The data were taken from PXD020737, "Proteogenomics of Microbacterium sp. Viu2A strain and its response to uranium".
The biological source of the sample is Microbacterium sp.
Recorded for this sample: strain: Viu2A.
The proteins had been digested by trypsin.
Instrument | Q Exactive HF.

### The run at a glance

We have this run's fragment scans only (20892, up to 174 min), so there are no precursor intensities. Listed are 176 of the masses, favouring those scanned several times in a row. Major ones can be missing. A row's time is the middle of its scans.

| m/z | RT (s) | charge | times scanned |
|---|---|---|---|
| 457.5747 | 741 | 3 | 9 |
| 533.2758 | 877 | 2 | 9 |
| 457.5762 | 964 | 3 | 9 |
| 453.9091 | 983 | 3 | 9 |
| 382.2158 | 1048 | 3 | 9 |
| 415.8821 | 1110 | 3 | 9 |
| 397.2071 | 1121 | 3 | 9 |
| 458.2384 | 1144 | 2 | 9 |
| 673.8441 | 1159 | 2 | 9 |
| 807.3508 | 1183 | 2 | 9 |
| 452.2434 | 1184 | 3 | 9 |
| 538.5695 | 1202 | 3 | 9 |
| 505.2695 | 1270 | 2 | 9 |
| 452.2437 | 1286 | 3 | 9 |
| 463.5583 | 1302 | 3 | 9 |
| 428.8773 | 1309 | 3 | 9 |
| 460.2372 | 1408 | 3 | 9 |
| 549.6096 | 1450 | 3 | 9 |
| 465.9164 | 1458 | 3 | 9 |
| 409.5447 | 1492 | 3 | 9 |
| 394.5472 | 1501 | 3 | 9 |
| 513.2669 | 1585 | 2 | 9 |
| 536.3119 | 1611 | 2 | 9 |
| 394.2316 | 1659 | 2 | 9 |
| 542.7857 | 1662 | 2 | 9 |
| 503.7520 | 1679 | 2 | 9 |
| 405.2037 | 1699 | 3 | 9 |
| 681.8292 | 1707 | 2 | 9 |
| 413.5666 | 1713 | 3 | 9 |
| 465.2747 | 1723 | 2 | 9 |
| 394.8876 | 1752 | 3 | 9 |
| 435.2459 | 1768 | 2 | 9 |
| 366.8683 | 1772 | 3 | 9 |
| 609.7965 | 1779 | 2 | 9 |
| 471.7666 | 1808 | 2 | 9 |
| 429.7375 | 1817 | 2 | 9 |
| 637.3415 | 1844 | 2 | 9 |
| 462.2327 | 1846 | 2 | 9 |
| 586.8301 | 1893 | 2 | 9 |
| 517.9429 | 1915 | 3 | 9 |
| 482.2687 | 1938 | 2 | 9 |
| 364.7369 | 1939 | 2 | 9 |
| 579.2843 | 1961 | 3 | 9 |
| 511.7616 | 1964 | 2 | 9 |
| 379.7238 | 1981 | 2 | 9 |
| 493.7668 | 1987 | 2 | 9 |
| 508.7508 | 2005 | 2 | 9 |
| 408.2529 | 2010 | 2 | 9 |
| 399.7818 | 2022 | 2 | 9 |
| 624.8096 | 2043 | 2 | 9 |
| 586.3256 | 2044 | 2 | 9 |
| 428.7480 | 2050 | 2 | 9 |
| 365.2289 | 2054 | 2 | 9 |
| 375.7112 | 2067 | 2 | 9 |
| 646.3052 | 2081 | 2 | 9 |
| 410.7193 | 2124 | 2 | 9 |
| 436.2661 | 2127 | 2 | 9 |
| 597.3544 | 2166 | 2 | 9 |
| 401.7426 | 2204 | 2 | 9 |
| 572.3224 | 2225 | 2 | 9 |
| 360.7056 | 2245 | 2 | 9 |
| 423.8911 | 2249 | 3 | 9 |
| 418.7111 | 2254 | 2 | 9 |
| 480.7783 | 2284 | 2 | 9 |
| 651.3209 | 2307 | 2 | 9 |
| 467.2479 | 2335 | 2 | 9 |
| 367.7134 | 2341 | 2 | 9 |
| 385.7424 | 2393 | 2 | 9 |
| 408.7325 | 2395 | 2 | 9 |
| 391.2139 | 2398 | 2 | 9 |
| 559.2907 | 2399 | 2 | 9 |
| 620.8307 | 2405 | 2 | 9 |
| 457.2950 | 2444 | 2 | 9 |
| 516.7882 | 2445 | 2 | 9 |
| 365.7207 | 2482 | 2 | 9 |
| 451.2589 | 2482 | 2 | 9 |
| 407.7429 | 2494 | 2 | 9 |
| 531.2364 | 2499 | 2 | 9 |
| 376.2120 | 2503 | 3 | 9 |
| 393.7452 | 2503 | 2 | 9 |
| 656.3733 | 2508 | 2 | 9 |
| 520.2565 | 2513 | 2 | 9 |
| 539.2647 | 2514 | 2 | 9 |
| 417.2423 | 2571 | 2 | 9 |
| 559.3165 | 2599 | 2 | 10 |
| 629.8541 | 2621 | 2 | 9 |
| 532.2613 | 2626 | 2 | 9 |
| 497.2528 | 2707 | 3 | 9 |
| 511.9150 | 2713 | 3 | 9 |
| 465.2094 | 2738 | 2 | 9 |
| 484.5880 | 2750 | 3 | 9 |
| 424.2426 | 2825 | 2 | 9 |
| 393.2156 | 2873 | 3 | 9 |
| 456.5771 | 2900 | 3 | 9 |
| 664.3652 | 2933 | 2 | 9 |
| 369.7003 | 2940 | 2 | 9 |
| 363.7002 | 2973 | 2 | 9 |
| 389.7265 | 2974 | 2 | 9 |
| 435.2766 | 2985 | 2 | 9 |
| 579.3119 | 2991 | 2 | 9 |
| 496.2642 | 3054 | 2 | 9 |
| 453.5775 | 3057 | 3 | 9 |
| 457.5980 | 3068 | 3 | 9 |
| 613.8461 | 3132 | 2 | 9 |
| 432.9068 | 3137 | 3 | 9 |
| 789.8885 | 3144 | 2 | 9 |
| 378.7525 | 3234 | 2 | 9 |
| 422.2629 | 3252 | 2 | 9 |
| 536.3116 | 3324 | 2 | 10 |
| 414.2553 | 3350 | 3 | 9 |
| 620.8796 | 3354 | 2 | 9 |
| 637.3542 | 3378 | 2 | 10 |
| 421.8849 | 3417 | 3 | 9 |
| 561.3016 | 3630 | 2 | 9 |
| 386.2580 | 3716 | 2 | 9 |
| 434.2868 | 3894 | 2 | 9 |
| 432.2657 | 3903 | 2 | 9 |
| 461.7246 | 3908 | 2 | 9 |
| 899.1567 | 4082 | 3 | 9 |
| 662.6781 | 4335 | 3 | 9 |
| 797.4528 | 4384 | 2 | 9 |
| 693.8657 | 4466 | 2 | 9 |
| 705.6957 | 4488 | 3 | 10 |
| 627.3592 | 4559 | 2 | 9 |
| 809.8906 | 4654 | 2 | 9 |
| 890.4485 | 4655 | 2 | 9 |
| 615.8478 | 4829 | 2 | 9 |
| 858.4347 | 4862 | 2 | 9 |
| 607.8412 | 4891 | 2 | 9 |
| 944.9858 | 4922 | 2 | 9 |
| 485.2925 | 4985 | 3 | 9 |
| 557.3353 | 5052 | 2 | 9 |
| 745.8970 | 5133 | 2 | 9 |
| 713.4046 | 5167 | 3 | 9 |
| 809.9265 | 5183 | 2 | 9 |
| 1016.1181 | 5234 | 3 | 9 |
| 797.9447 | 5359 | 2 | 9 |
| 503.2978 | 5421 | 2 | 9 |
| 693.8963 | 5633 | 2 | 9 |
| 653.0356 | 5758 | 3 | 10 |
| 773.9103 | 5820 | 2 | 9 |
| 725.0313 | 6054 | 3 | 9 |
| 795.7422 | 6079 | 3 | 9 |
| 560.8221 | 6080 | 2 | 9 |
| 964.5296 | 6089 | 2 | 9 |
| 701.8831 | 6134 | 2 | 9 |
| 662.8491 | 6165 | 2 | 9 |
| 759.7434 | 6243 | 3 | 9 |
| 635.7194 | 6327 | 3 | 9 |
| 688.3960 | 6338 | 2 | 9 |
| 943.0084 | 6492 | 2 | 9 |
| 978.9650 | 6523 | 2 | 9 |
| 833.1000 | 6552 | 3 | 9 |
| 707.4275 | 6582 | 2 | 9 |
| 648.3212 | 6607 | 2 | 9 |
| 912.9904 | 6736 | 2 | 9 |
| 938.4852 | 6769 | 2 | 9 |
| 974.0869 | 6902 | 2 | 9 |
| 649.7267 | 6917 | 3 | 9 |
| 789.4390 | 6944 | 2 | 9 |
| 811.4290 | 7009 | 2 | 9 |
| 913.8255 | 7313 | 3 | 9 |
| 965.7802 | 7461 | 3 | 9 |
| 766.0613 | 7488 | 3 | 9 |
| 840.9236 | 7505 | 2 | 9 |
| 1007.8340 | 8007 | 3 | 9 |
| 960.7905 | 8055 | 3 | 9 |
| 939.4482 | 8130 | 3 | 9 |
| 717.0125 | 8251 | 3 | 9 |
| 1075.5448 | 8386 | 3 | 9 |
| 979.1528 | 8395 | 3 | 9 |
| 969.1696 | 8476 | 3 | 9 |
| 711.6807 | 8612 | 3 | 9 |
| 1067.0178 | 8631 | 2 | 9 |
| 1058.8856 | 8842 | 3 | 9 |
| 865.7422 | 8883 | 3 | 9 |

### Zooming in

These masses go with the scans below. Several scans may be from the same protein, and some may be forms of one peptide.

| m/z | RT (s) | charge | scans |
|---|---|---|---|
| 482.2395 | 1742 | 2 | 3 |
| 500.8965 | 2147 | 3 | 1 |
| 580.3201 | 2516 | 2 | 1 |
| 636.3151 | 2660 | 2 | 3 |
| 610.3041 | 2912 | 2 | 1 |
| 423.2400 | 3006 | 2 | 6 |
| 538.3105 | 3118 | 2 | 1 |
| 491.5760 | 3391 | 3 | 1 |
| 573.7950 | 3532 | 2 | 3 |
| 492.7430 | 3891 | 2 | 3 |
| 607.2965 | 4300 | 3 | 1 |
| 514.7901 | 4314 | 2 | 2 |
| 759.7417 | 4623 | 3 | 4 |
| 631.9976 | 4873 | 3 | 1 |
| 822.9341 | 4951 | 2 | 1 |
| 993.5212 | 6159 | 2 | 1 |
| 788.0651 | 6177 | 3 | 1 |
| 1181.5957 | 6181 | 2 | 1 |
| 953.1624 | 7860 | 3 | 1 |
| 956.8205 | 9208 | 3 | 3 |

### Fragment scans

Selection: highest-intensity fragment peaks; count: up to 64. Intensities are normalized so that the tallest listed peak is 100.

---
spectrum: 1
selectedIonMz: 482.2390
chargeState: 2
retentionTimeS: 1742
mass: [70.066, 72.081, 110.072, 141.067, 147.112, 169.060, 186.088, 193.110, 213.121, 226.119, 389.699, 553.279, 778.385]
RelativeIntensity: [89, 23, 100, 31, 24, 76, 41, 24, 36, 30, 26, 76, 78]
Top candidate: ANPQMFQK
Probability: 0.90
Competing matches: none
Protein: Ribosome recycling factor (frr, A0ACD4B1T8, Microbacterium maritypicum)
Peak labels: 70.066 [P immonium], 147.112 [y(1)], 169.060 [b(2)-17], 186.088 [b(2)], 226.119 [int. PQ], 389.699 [y(6)(2+)], 553.279 [y(4)], 778.385 [y(6)]

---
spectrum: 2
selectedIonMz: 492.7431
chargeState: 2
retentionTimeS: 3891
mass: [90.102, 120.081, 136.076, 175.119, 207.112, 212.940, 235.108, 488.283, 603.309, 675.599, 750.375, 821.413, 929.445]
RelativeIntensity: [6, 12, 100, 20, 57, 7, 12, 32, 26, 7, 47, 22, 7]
Top candidate: YAFDLAER
Probability: 0.99
Competing matches: none
Protein: 3-isopropylmalate dehydrogenase (NMQ05_10030, A0ACD4B1X5, Microbacterium maritypicum)
Peak labels: 120.081 [F immonium], 136.076 [Y immonium], 175.119 [y(1)], 207.112 [a(2)], 235.108 [b(2)], 488.283 [y(4)], 603.309 [y(5)], 750.375 [y(6)], 821.413 [y(7)]

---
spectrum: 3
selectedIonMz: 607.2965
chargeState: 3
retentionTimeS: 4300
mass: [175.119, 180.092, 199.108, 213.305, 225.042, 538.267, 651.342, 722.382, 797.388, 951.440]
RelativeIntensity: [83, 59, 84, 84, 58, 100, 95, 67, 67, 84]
Top candidate: PENARPNDGFALFTDR
Probability: 0.90
Competing matches: none
Protein: Threonine--tRNA ligase (thrS, A0AAD3X8C7, Microbacterium maritypicum)
Peak labels: 175.119 [y(1)], 199.108 [a(2)], 538.267 [y(4)], 651.342 [y(5)], 722.382 [y(6)], 797.388 [y(14)(2+)], 951.440 [b(9)]

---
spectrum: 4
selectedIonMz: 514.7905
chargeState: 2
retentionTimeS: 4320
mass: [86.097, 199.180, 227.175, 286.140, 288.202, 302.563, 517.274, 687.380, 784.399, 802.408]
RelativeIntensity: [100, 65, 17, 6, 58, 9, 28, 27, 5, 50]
Top candidate: LLDGIGGDLR
Probability: 0.90
Competing matches: none
Protein: Cold shock domain-containing protein (NMQ05_13510, A0ACD4B3U5, Microbacterium maritypicum)
Peak labels: 86.097 [L/I immonium], 199.180 [a(2)], 227.175 [b(2)], 286.140 [int. LDG], 288.202 [y(2)], 517.274 [y(5)], 687.380 [y(7)], 784.399 [y(8)-18], 802.408 [y(8)]

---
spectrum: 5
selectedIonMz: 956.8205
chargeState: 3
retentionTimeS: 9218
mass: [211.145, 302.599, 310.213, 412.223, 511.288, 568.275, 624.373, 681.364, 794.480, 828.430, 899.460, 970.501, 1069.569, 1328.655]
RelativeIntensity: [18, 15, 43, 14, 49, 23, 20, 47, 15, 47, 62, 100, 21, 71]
Top candidate: NSPLVIGLGEGENFLGSDVAAFIEYTR
Probability: 0.90
Competing matches: none
Protein: Glutamine--fructose-6-phosphate aminotransferase [isomerizing] (glmS, A0AAD3ZYG9, Microbacterium maritypicum)
Peak labels: 211.145 [int. PL], 310.213 [int. PLV], 412.223 [b(4)], 511.288 [b(5)], 568.275 [y(4)], 624.373 [b(6)], 681.364 [y(5)], 794.480 [b(8)], 828.430 [y(6)], 899.460 [y(7)], 970.501 [y(8)], 1069.569 [y(9)], 1328.655 [y(12)]

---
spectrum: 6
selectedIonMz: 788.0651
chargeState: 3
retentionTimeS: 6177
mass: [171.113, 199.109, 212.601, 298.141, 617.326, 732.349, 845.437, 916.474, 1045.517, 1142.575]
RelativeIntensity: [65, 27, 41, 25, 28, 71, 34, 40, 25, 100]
Top candidate: GIEAAGYTVLGTSPEAIDLAEER
Probability: 0.90
Competing matches: none
Protein: Carbamoyl phosphate synthase large chain (carB, A0AAJ5VEA5, Microbacterium maritypicum)
Peak labels: 171.113 [b(2)], 298.141 [int. PEA], 617.326 [y(5)], 732.349 [y(6)], 845.437 [y(7)], 916.474 [y(8)], 1045.517 [y(9)], 1142.575 [y(10)]

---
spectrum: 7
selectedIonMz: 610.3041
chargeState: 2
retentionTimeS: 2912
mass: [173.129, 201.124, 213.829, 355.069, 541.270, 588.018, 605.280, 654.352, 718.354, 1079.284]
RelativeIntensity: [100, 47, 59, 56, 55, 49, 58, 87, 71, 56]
Top candidate: TVDSVLGPEM(ox)R
Probability: 0.90
Competing matches: none
Protein: Carbamoyl phosphate synthase large chain (carB, A0AAJ5VEA5, Microbacterium maritypicum)
Peak labels: 173.129 [a(2)], 201.124 [b(2)], 541.270 [y(5)-64], 605.280 [y(5)], 654.352 [b(7)-18], 718.354 [y(6)]

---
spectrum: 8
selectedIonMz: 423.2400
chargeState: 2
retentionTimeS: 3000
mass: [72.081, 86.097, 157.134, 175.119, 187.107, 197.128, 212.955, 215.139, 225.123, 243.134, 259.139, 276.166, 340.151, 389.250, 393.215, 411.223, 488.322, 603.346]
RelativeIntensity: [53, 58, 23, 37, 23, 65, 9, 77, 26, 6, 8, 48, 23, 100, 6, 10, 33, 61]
Top candidate: ELDVLTR
Probability: 0.99
Competing matches: none
Protein: Ribosome recycling factor (frr, A0ACD4B1T8, Microbacterium maritypicum)
Peak labels: 72.081 [V immonium], 86.097 [L/I immonium], 175.119 [y(1)], 215.139 [a(2)], 225.123 [b(2)-18], 243.134 [b(2)], 259.139 [y(2)-17], 276.166 [y(2)], 340.151 [b(3)-18], 389.250 [y(3)], 488.322 [y(4)], 603.346 [y(5)]

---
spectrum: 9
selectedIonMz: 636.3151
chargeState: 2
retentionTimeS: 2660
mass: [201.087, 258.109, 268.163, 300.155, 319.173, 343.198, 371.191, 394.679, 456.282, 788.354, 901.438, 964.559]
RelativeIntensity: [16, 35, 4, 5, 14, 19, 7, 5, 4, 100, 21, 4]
Top candidate: AEGLLPEQDGSR
Probability: 0.90
Competing matches: none
Protein: Carbamoyl phosphate synthase large chain (carB, A0AAJ5VEA5, Microbacterium maritypicum)
Peak labels: 201.087 [b(2)], 258.109 [b(3)], 300.155 [int. EGL], 319.173 [y(3)], 343.198 [a(4)], 371.191 [b(4)], 394.679 [y(7)(2+)], 788.354 [y(7)], 901.438 [y(8)]

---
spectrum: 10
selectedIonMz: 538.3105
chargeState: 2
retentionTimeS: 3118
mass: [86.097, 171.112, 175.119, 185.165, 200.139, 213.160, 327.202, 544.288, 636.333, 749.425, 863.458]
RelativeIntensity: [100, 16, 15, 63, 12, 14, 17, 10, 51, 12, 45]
Top candidate: IVNISSISSR
Probability: 0.90
Competing matches: none
Protein: SDR family oxidoreductase (NMQ05_00885, A0ACD4B747, Microbacterium maritypicum)
Peak labels: 86.097 [L/I immonium], 175.119 [y(1)], 185.165 [a(2)], 213.160 [b(2)], 327.202 [b(3)], 636.333 [y(6)], 863.458 [y(8)]

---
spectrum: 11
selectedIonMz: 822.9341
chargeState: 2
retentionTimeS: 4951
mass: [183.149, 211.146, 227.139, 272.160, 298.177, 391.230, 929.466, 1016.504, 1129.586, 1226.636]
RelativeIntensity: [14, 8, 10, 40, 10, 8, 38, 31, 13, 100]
Top candidate: SAIFPLSPEQETVAR
Probability: 0.90
Competing matches: none
Protein: Peptide-methionine (S)-S-oxide reductase MsrA (msrA, A0ACD4B5A0, Microbacterium maritypicum)
Peak labels: 183.149 [int. PL-28], 211.146 [int. PL], 272.160 [b(3)], 298.177 [int. PLS], 929.466 [y(8)], 1016.504 [y(9)], 1129.586 [y(10)], 1226.636 [y(11)]

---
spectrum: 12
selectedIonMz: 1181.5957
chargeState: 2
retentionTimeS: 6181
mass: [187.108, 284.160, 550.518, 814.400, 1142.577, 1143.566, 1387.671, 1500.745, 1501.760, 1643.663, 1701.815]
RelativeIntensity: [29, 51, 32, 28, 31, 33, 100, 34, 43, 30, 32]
Top candidate: GIEAAGYTVLGTSPEAIDLAEER
Probability: 0.60
Competing matches: something else - 0.40
Protein: Carbamoyl phosphate synthase large chain (carB, A0AAJ5VEA5, Microbacterium maritypicum), if the peptide is right
Peak labels: 1142.577 [y(10)], 1387.671 [y(13)], 1500.745 [y(14)], 1501.760 [y(14) isotope]

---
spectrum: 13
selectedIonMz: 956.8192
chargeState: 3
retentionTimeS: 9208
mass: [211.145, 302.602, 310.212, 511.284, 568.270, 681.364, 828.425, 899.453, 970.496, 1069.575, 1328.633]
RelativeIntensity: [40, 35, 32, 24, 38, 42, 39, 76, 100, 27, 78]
Same precursor as scan 5 and at about the same time. Shared peaks include scan 5's b(5), y(4), y(5), y(6), y(7), y(8), y(9) and y(12).
Top candidate: NSPLVIGLGEGENFLGSDVAAFIEYTR
Probability: 0.90
Competing matches: none
Protein: Glutamine--fructose-6-phosphate aminotransferase [isomerizing] (glmS, A0AAD3ZYG9, Microbacterium maritypicum)
Peak labels: 211.145 [int. PL], 310.212 [int. PLV], 511.284 [b(5)], 568.270 [y(4)], 681.364 [y(5)], 828.425 [y(6)], 899.453 [y(7)], 970.496 [y(8)], 1069.575 [y(9)], 1328.633 [y(12)]

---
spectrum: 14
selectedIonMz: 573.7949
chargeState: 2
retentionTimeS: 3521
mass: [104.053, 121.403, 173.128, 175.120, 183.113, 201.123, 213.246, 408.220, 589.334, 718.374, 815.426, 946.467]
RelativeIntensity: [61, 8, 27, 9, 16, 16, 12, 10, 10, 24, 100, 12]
Top candidate: VTMPELTAER
Probability: 0.99
Competing matches: none
Protein: Ribosome recycling factor (frr, A0ACD4B1T8, Microbacterium maritypicum)
Peak labels: 104.053 [M immonium], 173.128 [a(2)], 175.120 [y(1)], 183.113 [b(2)-18], 201.123 [b(2)], 408.220 [y(7)(2+)], 589.334 [y(5)], 718.374 [y(6)], 815.426 [y(7)], 946.467 [y(8)]

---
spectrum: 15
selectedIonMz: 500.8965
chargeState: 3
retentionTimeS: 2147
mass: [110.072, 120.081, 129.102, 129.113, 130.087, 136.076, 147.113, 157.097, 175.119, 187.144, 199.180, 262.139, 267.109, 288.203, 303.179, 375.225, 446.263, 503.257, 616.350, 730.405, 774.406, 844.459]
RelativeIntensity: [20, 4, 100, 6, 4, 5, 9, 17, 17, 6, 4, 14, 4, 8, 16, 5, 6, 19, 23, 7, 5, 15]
Top candidate: M(ox)DQLDEHLAEQR
Probability: 0.90
Competing matches: none
Protein: GTPase Der (der, A0A4Y4BCM1, Microbacterium maritypicum)
Peak labels: 110.072 [H immonium], 129.113 [R immonium], 175.119 [y(1)], 303.179 [y(2)], 503.257 [y(4)], 616.350 [y(5)]

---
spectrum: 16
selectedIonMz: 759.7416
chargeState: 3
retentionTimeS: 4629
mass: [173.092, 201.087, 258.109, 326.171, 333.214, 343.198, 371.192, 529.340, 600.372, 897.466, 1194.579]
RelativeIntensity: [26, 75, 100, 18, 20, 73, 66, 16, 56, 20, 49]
Compared with scan 9, the neutral mass is about 1005.59 Da heavier. The peaks in common include scan 9's b(2), b(3) and b(4). Moved by the same mass, divided by the ion's charge: scan 9's y(7)(2+) to 897.466 (y(17)(2+) here).
Top candidate: AEGLLPEQDGSRVPLDAPVSVK
Probability: 0.90
Competing matches: none
Protein: Carbamoyl phosphate synthase large chain (carB, A0AAJ5VEA5, Microbacterium maritypicum)
Peak labels: 173.092 [a(2)], 201.087 [b(2)], 258.109 [b(3)], 326.171 [int. PLD], 333.214 [y(3)], 343.198 [a(4)], 371.192 [b(4)], 529.340 [y(5)], 600.372 [y(6)], 897.466 [y(17)(2+)]

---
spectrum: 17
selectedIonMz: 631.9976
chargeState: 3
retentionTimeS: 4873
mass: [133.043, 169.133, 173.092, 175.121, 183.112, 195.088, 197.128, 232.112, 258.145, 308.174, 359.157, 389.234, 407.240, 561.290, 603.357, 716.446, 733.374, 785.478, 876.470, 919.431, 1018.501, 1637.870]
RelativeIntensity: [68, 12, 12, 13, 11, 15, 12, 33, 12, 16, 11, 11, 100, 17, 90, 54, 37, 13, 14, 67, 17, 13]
Top candidate: HGLVPVIC(cam)VGETAGDLEK
Probability: 0.99
Competing matches: none
Protein: Triosephosphate isomerase (tpiA, A0AAD3X5J3, Microbacterium maritypicum)
Peak labels: 133.043 [C(cam) immonium], 169.133 [int. VP-28], 173.092 [int. TA], 195.088 [b(2)], 197.128 [int. VP], 258.145 [y(2)-18], 308.174 [b(3)], 359.157 [int. GETA], 389.234 [y(3)], 407.240 [b(4)], 561.290 [y(5)], 603.357 [b(6)], 716.446 [b(7)], 733.374 [y(7)], 876.470 [b(8)], 919.431 [y(9)], 1018.501 [y(10)]

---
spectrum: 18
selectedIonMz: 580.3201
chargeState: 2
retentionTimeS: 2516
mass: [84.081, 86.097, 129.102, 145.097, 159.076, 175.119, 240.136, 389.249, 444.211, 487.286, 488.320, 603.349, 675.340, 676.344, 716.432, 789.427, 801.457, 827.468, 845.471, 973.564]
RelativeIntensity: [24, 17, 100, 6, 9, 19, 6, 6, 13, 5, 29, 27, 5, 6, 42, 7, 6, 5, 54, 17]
Compared with scan 8, the neutral mass is about 314.16 Da heavier. The peaks in common include that scan's y(1), y(3), y(4) and y(5).
Top candidate: GEKELDVLTR
Probability: 0.99
Competing matches: none
Protein: Ribosome recycling factor (frr, A0ACD4B1T8, Microbacterium maritypicum)
Peak labels: 84.081 [K-17 immonium], 86.097 [L/I immonium], 159.076 [a(2)], 175.119 [y(1)], 389.249 [y(3)], 444.211 [b(4)], 487.286 [y(8)(2+)], 488.320 [y(4)], 603.349 [y(5)], 716.432 [y(6)], 827.468 [y(7)-18], 845.471 [y(7)], 973.564 [y(8)]

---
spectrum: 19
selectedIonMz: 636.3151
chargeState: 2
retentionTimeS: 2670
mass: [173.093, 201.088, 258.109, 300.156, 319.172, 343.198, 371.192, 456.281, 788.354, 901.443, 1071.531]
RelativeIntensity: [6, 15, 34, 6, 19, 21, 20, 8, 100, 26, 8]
The same precursor as scan 9 and at about the same time. Shared peaks include scan 9's b(2), b(3), b(4), y(3), y(7) and y(8).
Top candidate: AEGLLPEQDGSR
Probability: 0.90
Competing matches: none
Protein: Carbamoyl phosphate synthase large chain (carB, A0AAJ5VEA5, Microbacterium maritypicum)
Peak labels: 173.093 [a(2)], 201.088 [b(2)], 258.109 [b(3)], 300.156 [int. EGL], 319.172 [y(3)], 343.198 [a(4)], 371.192 [b(4)], 788.354 [y(7)], 901.443 [y(8)], 1071.531 [y(10)]

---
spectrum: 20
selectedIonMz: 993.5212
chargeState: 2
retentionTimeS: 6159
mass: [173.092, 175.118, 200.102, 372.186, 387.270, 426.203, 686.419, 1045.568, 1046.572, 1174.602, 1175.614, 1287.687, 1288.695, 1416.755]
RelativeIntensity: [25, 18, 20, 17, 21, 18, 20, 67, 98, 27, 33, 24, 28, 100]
Top candidate: TAAQAQGAIEPFDAIDVIR
Probability: 0.90
Competing matches: none
Protein: Thymidine phosphorylase (NMQ05_06255, A0ACD4B9M8, Microbacterium maritypicum)
Peak labels: 173.092 [b(2)], 175.118 [y(1)], 200.102 [int. AQ], 372.186 [b(4)], 387.270 [y(3)], 426.203 [b(5)-17], 686.419 [y(6)], 1045.568 [y(9)], 1174.602 [y(10)], 1175.614 [y(10) isotope], 1287.687 [y(11)], 1288.695 [y(11) isotope]

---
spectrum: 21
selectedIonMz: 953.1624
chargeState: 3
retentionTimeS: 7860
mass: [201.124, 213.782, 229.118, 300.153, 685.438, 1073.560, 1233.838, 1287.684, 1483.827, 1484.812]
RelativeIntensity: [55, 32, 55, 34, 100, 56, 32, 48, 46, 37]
Top candidate: DLATTVTDTDVIEPVTIDSADGLNILR
Probability: 0.60
Competing matches: something else - 0.40
Protein: Threonine--tRNA ligase (thrS, A0AAD3X8C7, Microbacterium maritypicum), if the peptide is right
Peak labels: 201.124 [a(2)], 229.118 [b(2)], 300.153 [b(3)], 685.438 [y(6)], 1073.560 [y(10)], 1287.684 [y(12)], 1483.827 [y(14)]

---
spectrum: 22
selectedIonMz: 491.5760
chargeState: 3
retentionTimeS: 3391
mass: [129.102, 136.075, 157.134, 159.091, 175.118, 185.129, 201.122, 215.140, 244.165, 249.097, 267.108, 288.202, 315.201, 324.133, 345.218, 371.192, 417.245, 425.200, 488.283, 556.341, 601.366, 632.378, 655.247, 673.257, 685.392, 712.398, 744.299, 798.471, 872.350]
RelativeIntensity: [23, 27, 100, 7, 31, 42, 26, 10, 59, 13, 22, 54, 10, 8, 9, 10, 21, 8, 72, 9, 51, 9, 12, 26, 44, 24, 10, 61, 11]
Top candidate: EHGFSDAQIAEIR
Probability: 0.25
Competing matches: EHGFSDAQLAELR - 0.25; EHGFSDAQIAELR - 0.25; EHGFSDAQLAEIR - 0.25
These differ only by I and L, which have the same mass.
Protein: Carbamoyl phosphate synthase large chain (carB, A0AAJ5VEA5, Microbacterium maritypicum)
Peak labels (best match): 175.118 [y(1)], 249.097 [b(2)-18], 267.108 [b(2)], 288.202 [y(2)], 324.133 [b(3)], 417.245 [y(3)], 488.283 [y(4)], 601.366 [y(5)], 655.247 [b(6)-18], 673.257 [b(6)], 712.398 [y(6)-17], 744.299 [b(7)], 872.350 [b(8)]
Probable second peptide in the scan: AIIEQLAPK [z=2] - 185.129 [b(2)], 244.165 [y(2)], 315.201 [y(3)], 556.341 [y(5)], 685.392 [y(6)], 798.471 [y(7)]

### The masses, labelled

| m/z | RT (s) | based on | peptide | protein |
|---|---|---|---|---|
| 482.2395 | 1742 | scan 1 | ANPQMFQK | frr |
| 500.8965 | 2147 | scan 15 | M(ox)DQLDEHLAEQR | der |
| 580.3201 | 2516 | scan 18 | GEKELDVLTR | frr |
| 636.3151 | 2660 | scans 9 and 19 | AEGLLPEQDGSR | carB |
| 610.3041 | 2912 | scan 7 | TVDSVLGPEM(ox)R | carB |
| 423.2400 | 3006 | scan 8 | ELDVLTR | frr |
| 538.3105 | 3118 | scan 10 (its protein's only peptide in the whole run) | IVNISSISSR | SDR family oxidoreductase (A0ACD4B747) (rests on one peptide) |
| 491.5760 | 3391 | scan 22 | EHGFSDAQIAEIR (I or L uncertain) | carB |
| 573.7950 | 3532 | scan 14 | VTMPELTAER | frr |
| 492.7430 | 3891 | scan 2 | YAFDLAER | 3-isopropylmalate dehydrogenase (A0ACD4B1X5) |
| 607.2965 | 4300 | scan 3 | PENARPNDGFALFTDR | thrS |
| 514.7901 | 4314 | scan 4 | LLDGIGGDLR | Cold shock domain-containing protein (A0ACD4B3U5) |
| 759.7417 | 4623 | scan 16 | AEGLLPEQDGSRVPLDAPVSVK | carB |
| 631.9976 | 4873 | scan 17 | HGLVPVIC(cam)VGETAGDLEK | tpiA |
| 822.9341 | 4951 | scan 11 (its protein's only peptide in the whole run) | SAIFPLSPEQETVAR | msrA (rests on one peptide) |
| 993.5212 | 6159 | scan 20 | TAAQAQGAIEPFDAIDVIR | Thymidine phosphorylase (A0ACD4B9M8) |
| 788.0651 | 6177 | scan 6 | GIEAAGYTVLGTSPEAIDLAEER | carB |
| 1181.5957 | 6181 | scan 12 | GIEAAGYTVLGTSPEAIDLAEER (uncertain) | carB, if the peptide is right |
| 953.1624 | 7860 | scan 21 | DLATTVTDTDVIEPVTIDSADGLNILR (uncertain) | thrS, if the peptide is right |
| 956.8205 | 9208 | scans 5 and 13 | NSPLVIGLGEGENFLGSDVAAFIEYTR | glmS |

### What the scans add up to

- Scans 1, 8, 14 and 18: 4 peptides of Ribosome recycling factor (frr, A0ACD4B1T8, Microbacterium maritypicum). These scans cover residues 32-39, 101-110 and 155-164 of its 184 residues.
- Scans 6, 7, 9, 16, 19 and 22: 5 peptides of Carbamoyl phosphate synthase large chain (carB, A0AAJ5VEA5, Microbacterium maritypicum). These scans cover residues 488-500, 650-672, 879-900 and 916-926 of its 1095 residues. Scan 12 may belong here too.